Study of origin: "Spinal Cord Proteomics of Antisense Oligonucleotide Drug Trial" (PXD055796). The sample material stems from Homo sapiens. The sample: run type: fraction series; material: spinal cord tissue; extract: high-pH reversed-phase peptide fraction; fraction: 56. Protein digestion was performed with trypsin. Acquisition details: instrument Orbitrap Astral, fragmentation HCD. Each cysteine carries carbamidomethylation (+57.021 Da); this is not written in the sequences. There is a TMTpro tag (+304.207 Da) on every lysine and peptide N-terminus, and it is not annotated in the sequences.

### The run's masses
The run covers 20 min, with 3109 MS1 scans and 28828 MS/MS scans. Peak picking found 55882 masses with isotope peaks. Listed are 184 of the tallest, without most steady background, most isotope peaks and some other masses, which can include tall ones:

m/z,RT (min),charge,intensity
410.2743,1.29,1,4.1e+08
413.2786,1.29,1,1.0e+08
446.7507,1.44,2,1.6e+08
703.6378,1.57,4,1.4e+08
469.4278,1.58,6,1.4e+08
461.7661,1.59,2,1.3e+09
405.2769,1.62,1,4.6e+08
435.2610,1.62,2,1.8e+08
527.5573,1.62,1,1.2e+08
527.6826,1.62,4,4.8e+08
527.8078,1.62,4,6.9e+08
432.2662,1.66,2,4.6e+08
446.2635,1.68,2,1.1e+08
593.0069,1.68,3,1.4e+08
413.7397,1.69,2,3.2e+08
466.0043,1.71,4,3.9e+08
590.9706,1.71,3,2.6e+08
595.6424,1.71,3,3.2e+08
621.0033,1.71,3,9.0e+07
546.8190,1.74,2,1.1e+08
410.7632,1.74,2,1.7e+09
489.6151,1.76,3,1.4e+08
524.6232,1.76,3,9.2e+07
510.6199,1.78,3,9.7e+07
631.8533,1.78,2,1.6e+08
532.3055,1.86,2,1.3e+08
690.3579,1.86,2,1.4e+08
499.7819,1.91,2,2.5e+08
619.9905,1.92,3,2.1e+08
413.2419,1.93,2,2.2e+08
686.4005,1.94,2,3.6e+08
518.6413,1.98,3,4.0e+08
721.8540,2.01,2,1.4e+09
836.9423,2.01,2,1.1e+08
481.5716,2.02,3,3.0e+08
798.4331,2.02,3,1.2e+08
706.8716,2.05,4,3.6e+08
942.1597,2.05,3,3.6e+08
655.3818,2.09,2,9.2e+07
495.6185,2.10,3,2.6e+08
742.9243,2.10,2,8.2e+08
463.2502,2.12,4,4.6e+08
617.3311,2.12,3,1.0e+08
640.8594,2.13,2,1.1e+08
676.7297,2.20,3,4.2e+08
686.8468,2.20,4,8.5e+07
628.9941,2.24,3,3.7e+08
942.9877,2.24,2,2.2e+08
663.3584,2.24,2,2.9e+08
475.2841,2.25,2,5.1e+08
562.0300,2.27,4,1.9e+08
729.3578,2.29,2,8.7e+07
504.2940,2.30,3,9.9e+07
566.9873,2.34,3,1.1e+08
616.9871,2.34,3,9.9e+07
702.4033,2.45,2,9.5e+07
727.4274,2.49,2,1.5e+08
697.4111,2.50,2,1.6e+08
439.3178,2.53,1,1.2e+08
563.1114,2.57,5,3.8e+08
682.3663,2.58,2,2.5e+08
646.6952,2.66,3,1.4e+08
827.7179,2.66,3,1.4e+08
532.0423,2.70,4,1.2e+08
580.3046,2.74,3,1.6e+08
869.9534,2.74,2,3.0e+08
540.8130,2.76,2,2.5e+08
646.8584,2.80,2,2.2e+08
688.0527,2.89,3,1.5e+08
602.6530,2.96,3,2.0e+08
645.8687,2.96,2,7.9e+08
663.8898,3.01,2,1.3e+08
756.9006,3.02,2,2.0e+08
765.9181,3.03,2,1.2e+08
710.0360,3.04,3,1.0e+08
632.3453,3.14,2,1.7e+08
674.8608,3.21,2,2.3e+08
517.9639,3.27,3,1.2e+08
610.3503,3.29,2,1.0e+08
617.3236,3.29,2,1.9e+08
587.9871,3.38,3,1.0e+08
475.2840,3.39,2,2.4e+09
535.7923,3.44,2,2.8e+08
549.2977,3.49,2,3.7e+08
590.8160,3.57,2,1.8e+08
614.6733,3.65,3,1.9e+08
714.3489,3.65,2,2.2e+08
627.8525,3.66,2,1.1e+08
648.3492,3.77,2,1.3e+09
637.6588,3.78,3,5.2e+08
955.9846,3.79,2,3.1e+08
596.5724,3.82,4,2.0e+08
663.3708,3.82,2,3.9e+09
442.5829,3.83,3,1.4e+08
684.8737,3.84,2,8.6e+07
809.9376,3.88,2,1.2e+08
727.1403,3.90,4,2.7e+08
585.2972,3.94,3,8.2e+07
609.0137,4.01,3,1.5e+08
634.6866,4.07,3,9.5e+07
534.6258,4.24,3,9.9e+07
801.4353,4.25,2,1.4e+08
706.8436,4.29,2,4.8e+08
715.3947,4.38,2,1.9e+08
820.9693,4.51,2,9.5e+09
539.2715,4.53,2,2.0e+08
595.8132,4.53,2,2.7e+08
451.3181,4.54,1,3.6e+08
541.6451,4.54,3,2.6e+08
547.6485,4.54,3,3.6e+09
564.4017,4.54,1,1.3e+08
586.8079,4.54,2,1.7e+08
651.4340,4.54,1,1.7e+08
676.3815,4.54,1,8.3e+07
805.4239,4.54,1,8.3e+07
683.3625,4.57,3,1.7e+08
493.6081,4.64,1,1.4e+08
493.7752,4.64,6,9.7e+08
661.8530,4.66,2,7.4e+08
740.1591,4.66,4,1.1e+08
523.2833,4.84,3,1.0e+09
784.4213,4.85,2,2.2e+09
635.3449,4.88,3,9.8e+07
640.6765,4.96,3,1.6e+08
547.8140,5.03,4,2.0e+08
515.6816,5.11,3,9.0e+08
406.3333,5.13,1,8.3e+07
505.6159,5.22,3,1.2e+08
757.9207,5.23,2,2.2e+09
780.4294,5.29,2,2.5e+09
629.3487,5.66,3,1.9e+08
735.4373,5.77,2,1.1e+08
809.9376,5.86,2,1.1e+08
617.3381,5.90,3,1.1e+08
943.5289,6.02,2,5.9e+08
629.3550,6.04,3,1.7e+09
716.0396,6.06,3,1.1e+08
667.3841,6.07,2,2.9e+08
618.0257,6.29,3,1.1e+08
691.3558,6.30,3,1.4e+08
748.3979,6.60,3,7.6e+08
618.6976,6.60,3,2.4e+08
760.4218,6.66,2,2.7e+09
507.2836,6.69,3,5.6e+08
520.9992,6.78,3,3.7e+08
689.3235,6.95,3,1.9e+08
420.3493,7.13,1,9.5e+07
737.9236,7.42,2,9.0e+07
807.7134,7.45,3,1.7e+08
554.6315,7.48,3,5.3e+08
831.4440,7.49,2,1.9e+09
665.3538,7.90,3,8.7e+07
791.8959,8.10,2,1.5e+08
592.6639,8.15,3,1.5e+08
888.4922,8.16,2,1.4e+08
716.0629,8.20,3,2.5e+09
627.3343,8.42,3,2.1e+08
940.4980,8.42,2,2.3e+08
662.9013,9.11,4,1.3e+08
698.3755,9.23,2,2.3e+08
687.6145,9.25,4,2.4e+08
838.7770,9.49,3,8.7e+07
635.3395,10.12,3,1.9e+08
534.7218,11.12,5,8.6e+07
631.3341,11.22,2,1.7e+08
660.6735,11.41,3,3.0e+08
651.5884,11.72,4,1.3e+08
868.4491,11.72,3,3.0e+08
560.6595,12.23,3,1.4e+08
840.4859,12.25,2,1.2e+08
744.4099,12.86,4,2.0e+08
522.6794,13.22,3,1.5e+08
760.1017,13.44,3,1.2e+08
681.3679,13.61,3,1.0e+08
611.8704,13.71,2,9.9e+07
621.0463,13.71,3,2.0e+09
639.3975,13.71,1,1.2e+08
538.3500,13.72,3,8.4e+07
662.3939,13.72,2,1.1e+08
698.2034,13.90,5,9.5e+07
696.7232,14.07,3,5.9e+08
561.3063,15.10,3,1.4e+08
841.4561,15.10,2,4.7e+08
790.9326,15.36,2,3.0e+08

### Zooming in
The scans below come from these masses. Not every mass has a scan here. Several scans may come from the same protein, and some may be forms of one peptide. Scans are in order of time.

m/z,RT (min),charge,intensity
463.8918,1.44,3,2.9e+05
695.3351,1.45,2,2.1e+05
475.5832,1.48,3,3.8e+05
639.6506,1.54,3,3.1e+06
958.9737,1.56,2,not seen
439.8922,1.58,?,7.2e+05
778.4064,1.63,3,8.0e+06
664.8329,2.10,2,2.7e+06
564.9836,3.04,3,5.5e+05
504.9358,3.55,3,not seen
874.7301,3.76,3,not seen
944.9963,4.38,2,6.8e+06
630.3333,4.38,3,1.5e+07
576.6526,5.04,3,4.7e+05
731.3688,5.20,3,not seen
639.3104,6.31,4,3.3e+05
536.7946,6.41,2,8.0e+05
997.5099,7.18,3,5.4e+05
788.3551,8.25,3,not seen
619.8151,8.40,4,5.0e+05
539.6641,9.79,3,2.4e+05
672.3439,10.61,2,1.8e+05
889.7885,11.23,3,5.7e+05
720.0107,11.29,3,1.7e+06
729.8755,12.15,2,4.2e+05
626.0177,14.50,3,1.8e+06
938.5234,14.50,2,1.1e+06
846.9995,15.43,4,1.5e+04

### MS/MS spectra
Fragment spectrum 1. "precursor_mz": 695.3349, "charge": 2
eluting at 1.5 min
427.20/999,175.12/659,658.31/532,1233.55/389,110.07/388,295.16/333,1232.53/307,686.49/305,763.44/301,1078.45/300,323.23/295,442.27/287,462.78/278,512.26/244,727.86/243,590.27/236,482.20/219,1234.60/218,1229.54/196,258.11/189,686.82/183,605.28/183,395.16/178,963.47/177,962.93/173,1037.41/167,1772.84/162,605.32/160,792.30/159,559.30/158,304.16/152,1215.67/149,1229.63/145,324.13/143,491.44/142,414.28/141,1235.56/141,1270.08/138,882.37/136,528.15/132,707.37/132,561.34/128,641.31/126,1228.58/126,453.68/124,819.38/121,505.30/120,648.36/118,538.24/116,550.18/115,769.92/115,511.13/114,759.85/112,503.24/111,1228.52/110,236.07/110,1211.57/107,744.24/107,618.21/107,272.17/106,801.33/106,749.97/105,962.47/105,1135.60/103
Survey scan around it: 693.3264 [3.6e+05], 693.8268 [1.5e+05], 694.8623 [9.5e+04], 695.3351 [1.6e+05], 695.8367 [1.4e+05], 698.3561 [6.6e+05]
Peaks accounted for: 175.12 y1, 427.20 y3, 801.33 y6, 442.27 b1, 963.47 b5, 414.28 a1, 561.34 a2, 686.82 precursor-NH3^2, 528.15 internal-CDHD, 110.07 imm. H
Putative IDs:
  HFVCDHDR, probability 90%

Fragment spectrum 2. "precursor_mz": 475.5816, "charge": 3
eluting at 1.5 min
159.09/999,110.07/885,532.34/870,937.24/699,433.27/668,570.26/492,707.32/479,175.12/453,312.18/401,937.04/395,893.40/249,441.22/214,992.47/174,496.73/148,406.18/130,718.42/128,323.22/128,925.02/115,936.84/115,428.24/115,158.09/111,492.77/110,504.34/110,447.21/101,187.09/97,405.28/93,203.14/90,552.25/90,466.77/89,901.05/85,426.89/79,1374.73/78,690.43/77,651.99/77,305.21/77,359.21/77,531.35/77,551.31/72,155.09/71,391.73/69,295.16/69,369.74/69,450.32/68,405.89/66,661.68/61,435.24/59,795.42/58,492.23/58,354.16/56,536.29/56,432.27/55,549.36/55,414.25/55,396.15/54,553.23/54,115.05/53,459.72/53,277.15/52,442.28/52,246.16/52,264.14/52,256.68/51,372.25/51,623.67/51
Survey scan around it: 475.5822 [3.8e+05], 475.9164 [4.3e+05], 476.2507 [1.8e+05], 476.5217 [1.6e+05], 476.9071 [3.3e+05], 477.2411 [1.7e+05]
Peaks accounted for: 175.12 y1, 312.18 y2, 441.22 y3, 570.26 y4, 707.32 y5, 354.16 y5^2, 893.40 y6, 447.21 y6^2, 992.47 y7, 496.73 y7^2, 433.27 b1, 532.34 b2, 718.42 b3, 428.24 b4^2, 492.77 b5^2, 158.09 y1-NH3, 552.25 y4-H2O, 553.23 y4-NH3, 405.28 a1, 504.34 a2, 690.43 a3, 396.15 internal-HEE, 110.07 imm. H, 159.09 imm. W, 305.21 intact tag
Putative IDs:
  QVWHEEHR, probability 99%

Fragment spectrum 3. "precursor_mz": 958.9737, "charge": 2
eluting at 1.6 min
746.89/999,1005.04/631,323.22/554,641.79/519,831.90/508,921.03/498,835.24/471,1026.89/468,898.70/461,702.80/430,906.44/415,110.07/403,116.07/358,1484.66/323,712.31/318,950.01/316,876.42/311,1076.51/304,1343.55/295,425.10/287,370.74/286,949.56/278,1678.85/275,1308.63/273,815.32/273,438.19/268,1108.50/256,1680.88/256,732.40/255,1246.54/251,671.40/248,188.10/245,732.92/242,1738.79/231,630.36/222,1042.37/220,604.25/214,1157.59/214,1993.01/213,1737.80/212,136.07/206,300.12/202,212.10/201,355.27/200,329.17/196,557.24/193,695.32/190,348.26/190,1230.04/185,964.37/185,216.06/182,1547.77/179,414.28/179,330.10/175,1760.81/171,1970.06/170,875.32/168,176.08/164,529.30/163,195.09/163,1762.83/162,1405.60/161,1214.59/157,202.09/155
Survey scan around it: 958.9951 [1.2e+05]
Peaks accounted for: none made
Putative IDs: no peptide assigned

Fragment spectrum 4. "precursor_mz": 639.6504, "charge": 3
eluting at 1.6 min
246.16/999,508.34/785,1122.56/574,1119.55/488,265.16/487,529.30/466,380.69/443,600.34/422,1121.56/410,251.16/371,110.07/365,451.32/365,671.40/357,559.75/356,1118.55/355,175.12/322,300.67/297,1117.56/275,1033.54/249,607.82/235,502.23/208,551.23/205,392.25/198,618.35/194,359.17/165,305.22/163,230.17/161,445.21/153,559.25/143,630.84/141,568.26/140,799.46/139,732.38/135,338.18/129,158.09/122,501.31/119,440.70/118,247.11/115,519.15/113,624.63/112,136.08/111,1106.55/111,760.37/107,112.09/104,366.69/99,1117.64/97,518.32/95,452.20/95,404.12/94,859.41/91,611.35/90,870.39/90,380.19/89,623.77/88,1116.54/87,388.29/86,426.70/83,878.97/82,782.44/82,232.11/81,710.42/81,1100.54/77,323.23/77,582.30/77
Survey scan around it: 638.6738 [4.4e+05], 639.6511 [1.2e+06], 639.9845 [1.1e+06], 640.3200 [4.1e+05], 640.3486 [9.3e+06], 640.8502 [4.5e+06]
Peaks accounted for: 451.32 y1, 508.34 y2, 671.40 y3, 799.46 y4, 392.25 b1, 529.30 b2, 265.16 b2^2, 600.34 b3, 300.67 b3^2, 760.37 b4, 380.69 b4^2, 445.21 b5^2, 502.23 b6^2, 559.75 b7^2, 623.77 b8^2, 782.44 y4-NH3, 551.23 b7-NH3^2, 501.31 a2, 732.38 a4, 404.12 internal-CEN, 519.15 internal-CEND, 110.07 imm. H, 136.08 imm. Y
Putative IDs:
  SHACENDQYGK, probability 99%

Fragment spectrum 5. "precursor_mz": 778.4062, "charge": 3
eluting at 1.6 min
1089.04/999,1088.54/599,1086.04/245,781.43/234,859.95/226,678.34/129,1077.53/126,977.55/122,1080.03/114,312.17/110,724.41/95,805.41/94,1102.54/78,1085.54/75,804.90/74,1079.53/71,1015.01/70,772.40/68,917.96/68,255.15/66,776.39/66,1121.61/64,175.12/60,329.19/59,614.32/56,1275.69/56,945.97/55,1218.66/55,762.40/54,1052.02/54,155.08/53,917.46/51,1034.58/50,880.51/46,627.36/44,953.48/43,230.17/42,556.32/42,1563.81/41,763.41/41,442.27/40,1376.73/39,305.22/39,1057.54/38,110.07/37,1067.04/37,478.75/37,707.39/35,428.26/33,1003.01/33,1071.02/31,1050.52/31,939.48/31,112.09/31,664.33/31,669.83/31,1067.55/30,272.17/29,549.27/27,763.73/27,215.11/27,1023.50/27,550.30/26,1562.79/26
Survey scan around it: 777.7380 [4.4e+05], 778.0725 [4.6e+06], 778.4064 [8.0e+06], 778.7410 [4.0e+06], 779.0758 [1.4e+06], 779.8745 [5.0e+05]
Peaks accounted for: 175.12 y1, 272.17 y2, 329.19 y3, 556.32 y5, 627.36 y6, 478.75 y10^2, 614.32 y13^2, 255.15 y2-NH3, 312.17 y3-NH3, 939.48 y10-NH3, 669.83 y14-H2O^2, 112.09 imm. R-NH3, 305.22 intact tag
Putative IDs:
  AAAAAWEEPSSGNGTARAGPR as its M+2 isotope, probability 60%

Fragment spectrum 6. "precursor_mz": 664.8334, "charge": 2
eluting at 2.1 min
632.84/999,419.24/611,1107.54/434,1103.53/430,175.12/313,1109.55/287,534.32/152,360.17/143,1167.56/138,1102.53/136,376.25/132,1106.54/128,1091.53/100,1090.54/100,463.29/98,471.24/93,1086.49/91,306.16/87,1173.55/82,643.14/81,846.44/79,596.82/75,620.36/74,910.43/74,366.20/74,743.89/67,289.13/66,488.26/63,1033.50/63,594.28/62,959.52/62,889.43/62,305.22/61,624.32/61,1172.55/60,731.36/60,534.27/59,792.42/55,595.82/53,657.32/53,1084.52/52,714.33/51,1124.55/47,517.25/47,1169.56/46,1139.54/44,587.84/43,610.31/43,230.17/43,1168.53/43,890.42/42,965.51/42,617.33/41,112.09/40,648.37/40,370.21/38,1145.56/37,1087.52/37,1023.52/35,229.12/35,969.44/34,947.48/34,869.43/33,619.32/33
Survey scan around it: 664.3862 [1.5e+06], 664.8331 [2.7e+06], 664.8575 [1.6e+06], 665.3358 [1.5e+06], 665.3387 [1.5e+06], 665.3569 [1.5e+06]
Peaks accounted for: 175.12 y1, 306.16 y2, 419.24 y3, 534.27 y4, 376.25 b1, 463.29 b2, 534.32 b3, 648.37 b4, 910.43 b6, 1023.52 b7, 289.13 y2-NH3, 517.25 y4-NH3, 731.36 y6-CH4SO, 959.52 b7-CH4SO, 632.84 precursor-CH4SO^2, 112.09 imm. R-NH3, 305.22 intact tag
Putative IDs:
  ASANM[Oxidation]DLMR, probability 99%

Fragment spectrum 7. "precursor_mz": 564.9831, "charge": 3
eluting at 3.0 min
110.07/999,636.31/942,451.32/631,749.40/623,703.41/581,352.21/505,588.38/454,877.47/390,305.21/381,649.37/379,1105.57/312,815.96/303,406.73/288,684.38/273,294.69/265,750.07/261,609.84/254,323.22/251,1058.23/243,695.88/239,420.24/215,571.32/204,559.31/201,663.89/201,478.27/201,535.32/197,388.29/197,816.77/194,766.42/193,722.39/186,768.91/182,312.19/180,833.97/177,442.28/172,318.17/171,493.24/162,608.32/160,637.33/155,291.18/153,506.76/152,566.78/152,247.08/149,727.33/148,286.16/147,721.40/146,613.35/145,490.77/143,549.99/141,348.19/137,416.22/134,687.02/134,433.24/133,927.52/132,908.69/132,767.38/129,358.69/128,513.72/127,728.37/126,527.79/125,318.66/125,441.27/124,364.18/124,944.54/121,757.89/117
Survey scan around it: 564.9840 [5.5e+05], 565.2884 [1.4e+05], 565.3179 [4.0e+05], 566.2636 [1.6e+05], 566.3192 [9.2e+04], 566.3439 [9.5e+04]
Peaks accounted for: 451.32 y1, 588.38 y2, 294.69 y2^2, 703.41 y3, 352.21 y3^2, 944.54 y5, 420.24 b1, 636.31 b3, 749.40 b4, 877.47 b5, 1105.57 b7, 927.52 y5-NH3, 608.32 a3, 721.40 a4, 559.31 precursor-NH3^3, 110.07 imm. H, 305.21 intact tag
Putative IDs:
  DESIQLDHK, probability 99%

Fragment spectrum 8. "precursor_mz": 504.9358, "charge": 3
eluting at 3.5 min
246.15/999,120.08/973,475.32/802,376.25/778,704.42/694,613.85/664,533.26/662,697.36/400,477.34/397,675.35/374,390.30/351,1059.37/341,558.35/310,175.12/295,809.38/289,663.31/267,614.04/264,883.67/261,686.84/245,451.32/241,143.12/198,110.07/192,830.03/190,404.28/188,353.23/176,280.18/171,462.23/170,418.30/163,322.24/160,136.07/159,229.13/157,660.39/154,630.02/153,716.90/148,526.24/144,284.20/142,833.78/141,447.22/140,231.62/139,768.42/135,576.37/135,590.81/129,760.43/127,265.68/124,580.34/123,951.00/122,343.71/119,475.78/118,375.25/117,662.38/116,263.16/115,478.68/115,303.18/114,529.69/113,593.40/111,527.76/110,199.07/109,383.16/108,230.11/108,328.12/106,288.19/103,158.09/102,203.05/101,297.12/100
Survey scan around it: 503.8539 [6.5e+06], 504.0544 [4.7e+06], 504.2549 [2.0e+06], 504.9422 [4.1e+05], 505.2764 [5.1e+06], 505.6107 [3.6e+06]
Peaks accounted for: 175.12 y1, 246.15 y2, 462.23 y4, 231.62 y4^2, 533.26 y5, 809.38 y7, 376.25 b1, 475.32 b2, 576.37 b3, 704.42 b4, 158.09 y1-NH3, 229.13 y2-NH3, 558.35 b3-H2O, 230.11 internal-TQ, 120.08 imm. F
Putative IDs:
  AVTQFEATDAR, probability 99%

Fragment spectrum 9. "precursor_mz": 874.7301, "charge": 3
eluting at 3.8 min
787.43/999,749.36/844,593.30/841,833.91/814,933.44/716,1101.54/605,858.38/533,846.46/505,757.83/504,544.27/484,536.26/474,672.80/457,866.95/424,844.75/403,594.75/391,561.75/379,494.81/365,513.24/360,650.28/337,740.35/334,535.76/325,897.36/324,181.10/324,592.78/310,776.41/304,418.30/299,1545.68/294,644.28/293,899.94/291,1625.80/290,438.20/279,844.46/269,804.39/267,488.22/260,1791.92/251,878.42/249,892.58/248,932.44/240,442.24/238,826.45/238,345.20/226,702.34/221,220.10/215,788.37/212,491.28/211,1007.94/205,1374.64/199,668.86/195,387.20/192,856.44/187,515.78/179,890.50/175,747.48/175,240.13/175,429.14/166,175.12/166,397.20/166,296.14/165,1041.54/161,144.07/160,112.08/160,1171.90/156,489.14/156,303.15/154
Peaks accounted for: 175.12 y1, 303.15 y5^2, 878.42 y7, 593.30 b2, 804.39 b4, 933.44 b5, 535.76 b6^2, 592.78 b7^2, 672.80 b8^2, 757.83 b10^2, 442.24 y4-CH4SO, 488.22 y4-H2O, 1101.54 y10-CH4SO, 1374.64 y12-CH4SO
Putative IDs:
  CQPNEHNCLGTELCVPM[Oxidation]SR, probability 99%

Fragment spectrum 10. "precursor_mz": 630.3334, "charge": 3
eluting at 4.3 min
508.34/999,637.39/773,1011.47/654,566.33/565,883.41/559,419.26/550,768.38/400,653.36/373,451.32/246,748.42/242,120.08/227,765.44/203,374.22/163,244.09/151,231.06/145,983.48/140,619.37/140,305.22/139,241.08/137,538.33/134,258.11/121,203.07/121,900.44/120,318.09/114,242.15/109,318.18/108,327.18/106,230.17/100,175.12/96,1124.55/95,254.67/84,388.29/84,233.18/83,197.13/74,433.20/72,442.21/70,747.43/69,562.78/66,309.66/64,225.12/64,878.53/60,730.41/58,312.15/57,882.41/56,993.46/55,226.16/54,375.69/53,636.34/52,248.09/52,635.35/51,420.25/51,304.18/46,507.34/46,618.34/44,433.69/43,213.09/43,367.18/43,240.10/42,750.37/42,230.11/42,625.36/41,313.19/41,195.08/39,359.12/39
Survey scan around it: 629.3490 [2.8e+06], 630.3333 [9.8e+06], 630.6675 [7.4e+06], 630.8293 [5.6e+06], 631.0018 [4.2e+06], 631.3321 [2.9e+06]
Peaks accounted for: 451.32 y1, 226.16 y1^2, 508.34 y2, 254.67 y2^2, 637.39 y3, 765.44 y4, 878.53 y5, 419.26 b1, 566.33 b2, 653.36 b3, 768.38 b4, 883.41 b5, 1011.47 b6, 1124.55 b7, 619.37 y3-H2O, 747.43 y4-H2O, 748.42 y4-NH3, 374.22 y4-H2O^2, 635.35 b3-H2O, 636.34 b3-NH3, 750.37 b4-H2O, 993.46 b6-H2O, 538.33 a2, 625.36 a3, 983.48 a6, 203.07 internal-SD, 230.11 internal-QE-CO, 231.06 internal-DN[Deamidated], 240.10 internal-QE-H2O, 242.15 internal-QL, 244.09 internal-N[Deamidated]Q, 258.11 internal-QE, 318.09 internal-SDN[Deamidated], 359.12 internal-DN[Deamidated]Q, 120.08 imm. F, 305.22 intact tag
Putative IDs:
  NFSDN[Deamidated]QLQEGK, probability 99%

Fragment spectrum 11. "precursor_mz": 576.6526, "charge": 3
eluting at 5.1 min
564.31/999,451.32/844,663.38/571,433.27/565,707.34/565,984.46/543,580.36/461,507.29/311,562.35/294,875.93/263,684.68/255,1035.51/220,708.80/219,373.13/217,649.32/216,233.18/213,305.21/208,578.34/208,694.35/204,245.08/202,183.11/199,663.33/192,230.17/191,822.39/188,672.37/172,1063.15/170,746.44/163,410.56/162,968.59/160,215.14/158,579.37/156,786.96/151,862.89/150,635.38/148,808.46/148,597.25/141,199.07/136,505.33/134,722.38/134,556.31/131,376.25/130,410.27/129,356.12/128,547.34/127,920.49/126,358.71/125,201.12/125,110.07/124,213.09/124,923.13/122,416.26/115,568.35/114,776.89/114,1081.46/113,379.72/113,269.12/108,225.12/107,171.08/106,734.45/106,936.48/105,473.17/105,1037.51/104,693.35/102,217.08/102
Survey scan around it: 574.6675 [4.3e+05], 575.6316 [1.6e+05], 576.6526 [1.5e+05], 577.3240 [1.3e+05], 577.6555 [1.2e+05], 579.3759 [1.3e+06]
Peaks accounted for: 451.32 y1, 580.36 y2, 808.46 y4, 433.27 b1, 564.31 b2, 663.38 b3, 920.49 b5, 1035.51 b6, 562.35 y2-H2O, 635.38 a3, 373.13 internal-QED, 305.21 intact tag
Putative IDs:
  QMVQEDLEK, probability 99%

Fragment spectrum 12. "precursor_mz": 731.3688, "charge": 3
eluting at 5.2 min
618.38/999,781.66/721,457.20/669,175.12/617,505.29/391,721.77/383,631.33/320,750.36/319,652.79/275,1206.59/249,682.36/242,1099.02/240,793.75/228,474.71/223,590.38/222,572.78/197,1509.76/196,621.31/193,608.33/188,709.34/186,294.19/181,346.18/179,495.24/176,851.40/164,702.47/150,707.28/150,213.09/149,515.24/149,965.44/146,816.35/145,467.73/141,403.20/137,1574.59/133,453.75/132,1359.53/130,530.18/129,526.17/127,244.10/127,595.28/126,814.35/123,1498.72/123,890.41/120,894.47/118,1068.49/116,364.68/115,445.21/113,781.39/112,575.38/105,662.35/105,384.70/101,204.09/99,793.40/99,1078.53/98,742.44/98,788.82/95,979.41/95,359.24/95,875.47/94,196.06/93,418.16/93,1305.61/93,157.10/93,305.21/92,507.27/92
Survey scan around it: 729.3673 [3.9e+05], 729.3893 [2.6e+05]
Peaks accounted for: 175.12 y1, 346.18 y3, 631.33 y5, 507.27 b2, 621.31 b3, 750.36 b4, 851.40 b5, 965.44 b6, 1078.53 b7, 1206.59 b8, 515.24 y4-NH3, 305.21 intact tag
Putative IDs:
  SDNETNLQQQVVWGNR, probability 99%

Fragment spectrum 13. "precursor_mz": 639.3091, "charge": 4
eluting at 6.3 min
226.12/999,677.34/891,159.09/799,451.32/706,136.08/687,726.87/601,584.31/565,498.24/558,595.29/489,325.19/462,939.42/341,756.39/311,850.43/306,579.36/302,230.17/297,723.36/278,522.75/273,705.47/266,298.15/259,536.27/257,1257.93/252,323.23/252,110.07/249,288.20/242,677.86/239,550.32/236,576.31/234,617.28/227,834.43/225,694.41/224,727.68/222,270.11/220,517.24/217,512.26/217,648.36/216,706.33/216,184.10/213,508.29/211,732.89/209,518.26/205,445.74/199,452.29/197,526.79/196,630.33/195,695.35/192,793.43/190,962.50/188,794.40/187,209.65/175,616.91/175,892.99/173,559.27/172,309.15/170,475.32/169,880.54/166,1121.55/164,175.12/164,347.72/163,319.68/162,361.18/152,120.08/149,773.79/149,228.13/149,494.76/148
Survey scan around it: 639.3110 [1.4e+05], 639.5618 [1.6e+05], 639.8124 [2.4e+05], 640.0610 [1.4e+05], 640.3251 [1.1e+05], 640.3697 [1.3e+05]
Peaks accounted for: 175.12 y1, 361.18 y3, 498.24 y4, 595.29 y5, 298.15 y5^2, 723.36 y6, 939.42 y8, 584.31 b7^2, 677.34 b8^2, 726.87 b9^2, 706.33 y6-NH3, 850.43 b11-NH3^2, 110.07 imm. H, 120.08 imm. F, 136.08 imm. Y, 159.09 imm. W
Putative IDs:
  VSREDFEWVYTDQPHADR, probability 99%

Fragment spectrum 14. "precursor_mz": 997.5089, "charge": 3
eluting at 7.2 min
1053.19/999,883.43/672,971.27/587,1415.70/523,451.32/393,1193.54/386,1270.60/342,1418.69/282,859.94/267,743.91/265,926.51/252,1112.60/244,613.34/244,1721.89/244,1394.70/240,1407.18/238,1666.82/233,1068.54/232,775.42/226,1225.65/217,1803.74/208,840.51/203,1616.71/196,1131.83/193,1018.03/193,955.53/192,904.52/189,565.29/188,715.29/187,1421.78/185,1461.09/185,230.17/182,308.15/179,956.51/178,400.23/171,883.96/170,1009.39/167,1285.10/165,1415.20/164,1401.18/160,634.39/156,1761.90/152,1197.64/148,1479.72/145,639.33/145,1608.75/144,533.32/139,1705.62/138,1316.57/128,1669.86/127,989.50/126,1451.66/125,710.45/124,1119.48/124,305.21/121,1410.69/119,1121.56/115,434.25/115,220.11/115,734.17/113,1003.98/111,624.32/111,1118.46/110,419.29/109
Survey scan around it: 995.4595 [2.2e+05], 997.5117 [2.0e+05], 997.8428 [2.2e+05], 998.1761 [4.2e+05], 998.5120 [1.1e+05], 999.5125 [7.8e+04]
Peaks accounted for: none made
Putative IDs: unknown

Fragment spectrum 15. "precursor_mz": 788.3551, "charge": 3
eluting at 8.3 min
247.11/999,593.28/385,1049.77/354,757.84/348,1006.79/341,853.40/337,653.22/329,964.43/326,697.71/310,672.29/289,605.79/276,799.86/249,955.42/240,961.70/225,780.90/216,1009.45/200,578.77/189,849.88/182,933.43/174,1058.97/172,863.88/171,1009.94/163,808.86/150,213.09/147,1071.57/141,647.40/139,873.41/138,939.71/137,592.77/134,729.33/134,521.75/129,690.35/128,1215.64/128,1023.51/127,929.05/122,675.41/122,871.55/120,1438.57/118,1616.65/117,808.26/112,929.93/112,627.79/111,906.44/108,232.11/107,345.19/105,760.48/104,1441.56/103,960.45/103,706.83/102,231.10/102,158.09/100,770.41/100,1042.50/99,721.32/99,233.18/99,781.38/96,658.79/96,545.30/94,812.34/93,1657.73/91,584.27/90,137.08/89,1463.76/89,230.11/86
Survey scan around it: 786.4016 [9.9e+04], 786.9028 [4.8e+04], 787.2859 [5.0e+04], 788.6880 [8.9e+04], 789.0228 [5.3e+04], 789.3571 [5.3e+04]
Relative to scan 9, this peptide measures about 259.12 Da lighter. Shared peaks include scan 9's b5, b7^2 and b10^2.
Peaks accounted for: 247.11 y2, 690.35 b3, 933.43 b5, 592.77 b7^2, 729.33 b9^2, 757.84 b10^2, 1009.45 b14^2, 1058.97 b15^2, 799.86 b11-NH3^2, 863.88 b12-H2O^2
Putative IDs:
  CQPNEHNCLGTELCVPM, probability 75%

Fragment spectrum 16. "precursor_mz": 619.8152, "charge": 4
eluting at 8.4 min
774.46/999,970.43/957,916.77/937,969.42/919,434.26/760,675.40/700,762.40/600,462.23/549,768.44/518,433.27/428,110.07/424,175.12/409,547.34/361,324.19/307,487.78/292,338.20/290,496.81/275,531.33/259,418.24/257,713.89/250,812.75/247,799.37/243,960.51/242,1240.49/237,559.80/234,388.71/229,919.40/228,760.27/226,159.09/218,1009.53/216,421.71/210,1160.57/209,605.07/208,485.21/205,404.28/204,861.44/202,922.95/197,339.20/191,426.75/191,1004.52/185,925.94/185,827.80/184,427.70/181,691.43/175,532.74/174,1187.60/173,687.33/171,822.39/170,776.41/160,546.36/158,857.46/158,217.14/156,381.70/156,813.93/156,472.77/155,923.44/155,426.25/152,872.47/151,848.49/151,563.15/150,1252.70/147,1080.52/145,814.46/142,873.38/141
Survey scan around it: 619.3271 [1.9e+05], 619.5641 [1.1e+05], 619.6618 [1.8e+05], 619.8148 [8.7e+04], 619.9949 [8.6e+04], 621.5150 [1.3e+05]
Peaks accounted for: 175.12 y1, 418.24 y4, 531.33 y5, 861.44 y8, 433.27 b1, 762.40 b4, 1004.52 b6, 857.46 b5-H2O, 110.07 imm. H, 159.09 imm. W
Putative IDs:
  QVDDLEVWSHTNDTIGSVR as its M+1 isotope, probability 90%

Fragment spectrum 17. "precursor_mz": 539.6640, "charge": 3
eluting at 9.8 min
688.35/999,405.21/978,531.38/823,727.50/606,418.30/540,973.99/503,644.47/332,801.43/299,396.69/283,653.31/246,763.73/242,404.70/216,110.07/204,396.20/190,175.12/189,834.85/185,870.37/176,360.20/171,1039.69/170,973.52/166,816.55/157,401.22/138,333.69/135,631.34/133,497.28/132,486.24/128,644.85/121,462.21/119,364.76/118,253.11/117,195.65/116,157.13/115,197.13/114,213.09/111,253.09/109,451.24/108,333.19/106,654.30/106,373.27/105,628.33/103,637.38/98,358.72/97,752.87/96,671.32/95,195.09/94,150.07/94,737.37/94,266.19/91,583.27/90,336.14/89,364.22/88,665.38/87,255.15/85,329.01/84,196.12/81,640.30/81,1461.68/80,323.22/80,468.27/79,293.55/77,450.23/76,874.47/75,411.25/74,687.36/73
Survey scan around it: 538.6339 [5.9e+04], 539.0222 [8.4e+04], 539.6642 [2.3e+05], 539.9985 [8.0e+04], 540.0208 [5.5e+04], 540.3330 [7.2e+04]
Peaks accounted for: 175.12 y1, 411.25 y3, 468.27 y4, 631.34 y5, 688.35 y6, 801.43 y7, 401.22 y7^2, 973.52 y9, 418.30 b1, 531.38 b2, 644.47 b3, 816.55 b5, 451.24 y4-NH3, 671.32 y6-NH3, 727.50 b4-H2O, 195.09 internal-GH, 110.07 imm. H
Putative IDs:
  LLLTAIGYGHVR, probability 99%

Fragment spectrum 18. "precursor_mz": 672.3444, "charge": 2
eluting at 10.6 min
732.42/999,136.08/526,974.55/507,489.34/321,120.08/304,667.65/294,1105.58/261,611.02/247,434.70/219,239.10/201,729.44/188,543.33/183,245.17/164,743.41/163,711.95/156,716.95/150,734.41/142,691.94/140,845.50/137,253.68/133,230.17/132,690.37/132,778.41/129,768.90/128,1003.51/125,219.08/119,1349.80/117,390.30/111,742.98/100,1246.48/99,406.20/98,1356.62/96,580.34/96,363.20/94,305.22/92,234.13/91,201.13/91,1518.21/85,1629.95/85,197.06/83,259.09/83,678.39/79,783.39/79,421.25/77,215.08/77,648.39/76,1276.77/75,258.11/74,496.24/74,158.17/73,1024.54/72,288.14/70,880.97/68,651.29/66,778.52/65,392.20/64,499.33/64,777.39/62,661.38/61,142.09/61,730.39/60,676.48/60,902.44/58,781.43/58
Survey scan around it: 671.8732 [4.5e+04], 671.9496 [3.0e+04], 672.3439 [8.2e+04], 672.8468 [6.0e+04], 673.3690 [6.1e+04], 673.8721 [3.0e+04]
Peaks accounted for: 239.10 y2, 489.34 b2, 732.42 b4, 845.50 b5, 974.55 b6, 1105.58 b7, 390.30 a1, 136.08 imm. Y
Putative IDs:
  IAQDLEMYG, probability 98%

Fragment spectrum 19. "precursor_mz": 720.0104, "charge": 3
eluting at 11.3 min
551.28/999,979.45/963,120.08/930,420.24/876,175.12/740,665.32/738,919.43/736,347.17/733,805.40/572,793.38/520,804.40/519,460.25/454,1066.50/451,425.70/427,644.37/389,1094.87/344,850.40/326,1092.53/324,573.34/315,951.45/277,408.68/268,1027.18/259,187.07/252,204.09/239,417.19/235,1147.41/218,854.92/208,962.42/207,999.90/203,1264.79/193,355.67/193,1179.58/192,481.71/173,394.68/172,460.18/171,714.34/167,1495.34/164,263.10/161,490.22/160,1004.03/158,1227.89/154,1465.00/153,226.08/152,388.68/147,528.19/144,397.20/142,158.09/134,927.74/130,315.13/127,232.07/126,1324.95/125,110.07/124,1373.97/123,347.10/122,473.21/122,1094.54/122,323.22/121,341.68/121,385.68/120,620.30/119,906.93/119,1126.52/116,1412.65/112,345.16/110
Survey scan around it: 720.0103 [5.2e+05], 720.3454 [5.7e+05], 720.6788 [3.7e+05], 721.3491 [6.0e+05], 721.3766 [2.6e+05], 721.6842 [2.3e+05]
Peaks accounted for: 175.12 y1, 347.17 y3, 460.25 y4, 573.34 y5, 644.37 y6, 804.40 y7, 919.43 y8, 1066.50 y9, 1179.58 y10, 420.24 b1, 551.28 b2, 665.32 b3, 793.38 b4, 850.40 b5, 979.45 b6, 1092.53 b7, 158.09 y1-NH3, 962.42 b6-NH3, 951.45 a6, 714.34 precursor-NH3^3, 187.07 internal-GE, 232.07 internal-CA, 345.16 internal-CAL, 347.10 internal-DCA, 460.18 internal-DCAL, 120.08 imm. F
Putative IDs:
  DMNQGELFDCALLGDR, probability 99%

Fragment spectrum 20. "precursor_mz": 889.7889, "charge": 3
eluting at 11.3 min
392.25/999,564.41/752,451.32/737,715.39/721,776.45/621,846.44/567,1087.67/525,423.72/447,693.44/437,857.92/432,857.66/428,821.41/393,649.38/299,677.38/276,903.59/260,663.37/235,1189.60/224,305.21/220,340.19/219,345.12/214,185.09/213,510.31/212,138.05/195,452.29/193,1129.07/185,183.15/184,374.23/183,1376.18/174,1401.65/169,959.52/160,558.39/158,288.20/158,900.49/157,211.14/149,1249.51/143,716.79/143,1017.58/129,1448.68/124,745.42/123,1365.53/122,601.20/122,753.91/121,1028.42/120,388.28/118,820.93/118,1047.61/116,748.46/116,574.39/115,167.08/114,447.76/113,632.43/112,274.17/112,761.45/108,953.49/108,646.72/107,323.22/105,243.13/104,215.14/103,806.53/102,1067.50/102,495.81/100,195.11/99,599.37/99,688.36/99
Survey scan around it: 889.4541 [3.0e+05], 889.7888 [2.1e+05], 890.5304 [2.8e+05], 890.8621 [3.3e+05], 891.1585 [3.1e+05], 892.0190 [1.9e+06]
Peaks accounted for: 451.32 y1, 564.41 y2, 693.44 y3, 806.53 y4, 903.59 y5, 452.29 y5^2, 495.81 y6^2, 1087.67 y7, 392.25 b1, 715.39 b4, 846.44 b5, 959.52 b6, 1129.07 y17-H2O^2, 1401.65 b10-H2O, 340.19 internal-PLE, 345.12 internal-CPS, 305.21 intact tag
Putative IDs:
  SPPEMLEESDCPSPLELK as its M+1 isotope, probability 99%

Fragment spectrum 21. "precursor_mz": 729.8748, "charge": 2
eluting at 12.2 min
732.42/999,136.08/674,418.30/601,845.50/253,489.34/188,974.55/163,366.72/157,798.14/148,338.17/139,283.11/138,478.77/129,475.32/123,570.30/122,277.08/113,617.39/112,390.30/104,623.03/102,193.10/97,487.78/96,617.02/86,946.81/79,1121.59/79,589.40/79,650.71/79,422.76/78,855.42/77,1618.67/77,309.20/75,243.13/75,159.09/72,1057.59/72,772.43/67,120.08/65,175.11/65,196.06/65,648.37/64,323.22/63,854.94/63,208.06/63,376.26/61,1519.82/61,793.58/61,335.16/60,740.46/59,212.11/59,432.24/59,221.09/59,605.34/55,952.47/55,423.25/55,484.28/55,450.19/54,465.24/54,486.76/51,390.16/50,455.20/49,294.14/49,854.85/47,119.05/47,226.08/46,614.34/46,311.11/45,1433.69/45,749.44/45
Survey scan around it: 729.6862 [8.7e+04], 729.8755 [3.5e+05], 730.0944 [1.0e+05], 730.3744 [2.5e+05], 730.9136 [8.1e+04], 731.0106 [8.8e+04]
Against scan 18, this peptide measures about 115.06 Da heavier. Shared peaks include scan 18's b2, b4, b5 and b6.
Peaks accounted for: 175.11 y2, 338.17 y3, 418.30 b1, 489.34 b2, 617.39 b3, 732.42 b4, 845.50 b5, 974.55 b6, 1121.59 b7, 1057.59 b7-CH4SO, 390.30 a1, 589.40 a3, 193.10 internal-YG-CO, 221.09 internal-YG, 243.13 internal-LE, 277.08 internal-EM[Oxidation], 283.11 internal-M[Oxidation]Y-CO, 311.11 internal-M[Oxidation]Y, 136.08 imm. Y
Putative IDs:
  IAQDLEM[Oxidation]YGV, probability 99%

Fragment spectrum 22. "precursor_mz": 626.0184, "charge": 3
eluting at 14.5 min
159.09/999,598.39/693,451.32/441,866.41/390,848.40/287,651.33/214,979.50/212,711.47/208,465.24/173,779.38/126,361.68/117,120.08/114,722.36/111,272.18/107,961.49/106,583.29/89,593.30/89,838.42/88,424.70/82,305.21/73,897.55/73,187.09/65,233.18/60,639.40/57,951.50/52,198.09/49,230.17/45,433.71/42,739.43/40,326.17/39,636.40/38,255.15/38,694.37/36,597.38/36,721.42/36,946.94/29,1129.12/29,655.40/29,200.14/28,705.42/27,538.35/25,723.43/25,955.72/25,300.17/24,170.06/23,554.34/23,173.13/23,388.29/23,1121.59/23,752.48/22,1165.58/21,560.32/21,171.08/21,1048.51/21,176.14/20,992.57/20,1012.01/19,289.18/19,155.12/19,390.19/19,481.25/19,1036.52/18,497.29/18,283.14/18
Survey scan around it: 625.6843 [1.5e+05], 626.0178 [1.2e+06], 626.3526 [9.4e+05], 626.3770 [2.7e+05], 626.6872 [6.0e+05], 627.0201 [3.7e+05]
Peaks accounted for: 451.32 y1, 598.39 y2, 711.47 y3, 897.55 y4, 465.24 b1, 651.33 b2, 722.36 b3, 779.38 b4, 866.41 b5, 979.50 b6, 1165.58 b7, 848.40 b5-H2O, 961.49 b6-H2O, 694.37 a3, 838.42 a5, 951.50 a6, 272.18 internal-LW-CO, 300.17 internal-LW, 560.32 internal-LWLF, 120.08 imm. F, 159.09 imm. W, 305.21 intact tag
Putative IDs:
  CWAGSLWLFK, probability 99%

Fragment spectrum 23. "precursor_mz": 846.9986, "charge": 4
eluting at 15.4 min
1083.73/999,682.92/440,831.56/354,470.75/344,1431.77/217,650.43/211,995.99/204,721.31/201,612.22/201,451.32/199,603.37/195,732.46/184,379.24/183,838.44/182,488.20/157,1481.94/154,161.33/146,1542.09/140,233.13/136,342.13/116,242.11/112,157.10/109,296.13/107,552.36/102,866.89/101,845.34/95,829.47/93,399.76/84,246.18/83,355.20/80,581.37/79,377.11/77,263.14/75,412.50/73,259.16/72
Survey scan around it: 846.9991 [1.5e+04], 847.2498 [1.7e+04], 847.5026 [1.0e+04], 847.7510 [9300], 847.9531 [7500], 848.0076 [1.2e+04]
Peaks accounted for: none made
Putative IDs: no peptide assigned

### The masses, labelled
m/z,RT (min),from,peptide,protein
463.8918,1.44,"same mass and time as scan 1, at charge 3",HFVCDHDR,LRP1
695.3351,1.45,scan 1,HFVCDHDR,LRP1
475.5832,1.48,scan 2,QVWHEEHR,MSN
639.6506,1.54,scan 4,SHACENDQYGK,LRP1
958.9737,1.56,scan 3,not assigned,-
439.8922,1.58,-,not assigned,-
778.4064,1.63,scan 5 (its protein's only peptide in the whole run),AAAAAWEEPSSGNGTARAGPR as its M+2 isotope (uncertain),"RCC2, if the peptide is right (rests on one peptide)"
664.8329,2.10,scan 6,ASANM[Oxidation]DLMR,LAP3
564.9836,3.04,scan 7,DESIQLDHK,LRP1
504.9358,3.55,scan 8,AVTQFEATDAR,NPEPPS (or a close relative)
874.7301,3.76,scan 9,CQPNEHNCLGTELCVPM[Oxidation]SR,LRP1
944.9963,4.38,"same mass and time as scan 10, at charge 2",NFSDN[Deamidated]QLQEGK,TAGLN2
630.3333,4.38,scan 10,NFSDN[Deamidated]QLQEGK,TAGLN2
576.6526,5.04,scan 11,QMVQEDLEK,MSN
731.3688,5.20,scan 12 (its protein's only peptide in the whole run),SDNETNLQQQVVWGNR,DENND4A (rests on one peptide)
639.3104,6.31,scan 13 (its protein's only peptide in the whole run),VSREDFEWVYTDQPHADR,DEGS1 (rests on one peptide)
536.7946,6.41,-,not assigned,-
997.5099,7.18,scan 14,not assigned,-
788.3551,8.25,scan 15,CQPNEHNCLGTELCVPM (uncertain),"LRP1, if the peptide is right"
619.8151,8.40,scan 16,QVDDLEVWSHTNDTIGSVR as its M+1 isotope,USP9X
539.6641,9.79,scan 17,LLLTAIGYGHVR,USP9X (or a close relative)
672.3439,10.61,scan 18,IAQDLEMYG,MSN (or a close relative)
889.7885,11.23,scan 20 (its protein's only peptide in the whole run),SPPEMLEESDCPSPLELK as its M+1 isotope,PDE1B (rests on one peptide)
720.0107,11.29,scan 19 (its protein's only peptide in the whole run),DMNQGELFDCALLGDR,VCPIP1 (rests on one peptide)
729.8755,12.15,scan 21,IAQDLEM[Oxidation]YGV,MSN (or a close relative)
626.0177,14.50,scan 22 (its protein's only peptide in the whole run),CWAGSLWLFK,WDR77 (rests on one peptide)
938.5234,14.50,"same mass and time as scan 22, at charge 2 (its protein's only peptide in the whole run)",CWAGSLWLFK,WDR77 (rests on one peptide)
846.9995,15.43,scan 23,not assigned,-

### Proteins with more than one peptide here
- Scans 1, 4, 7 and 9: 4 peptides of Prolow-density lipoprotein receptor-related protein 1 (LRP1, Q07954). These scans cover residues 72-90, 475-485, 1837-1845 and 2834-2841 of its 4544 residues. Scan 15 may belong here too.
- Scans 2, 11, 18 and 21: 4 peptides of Moesin (MSN, P26038). These scans cover residues 173-180, 194-203 and 450-458 of its 577 residues. 2 of the peptides could also come from a close relative.
- Scans 16 and 17: 2 peptides of Ubiquitin carboxyl-terminal hydrolase 9X (USP9X, Q93008). These scans cover residues 898-916 and 1157-1168 of its 2554 residues. 1 of the peptides could also come from a close relative.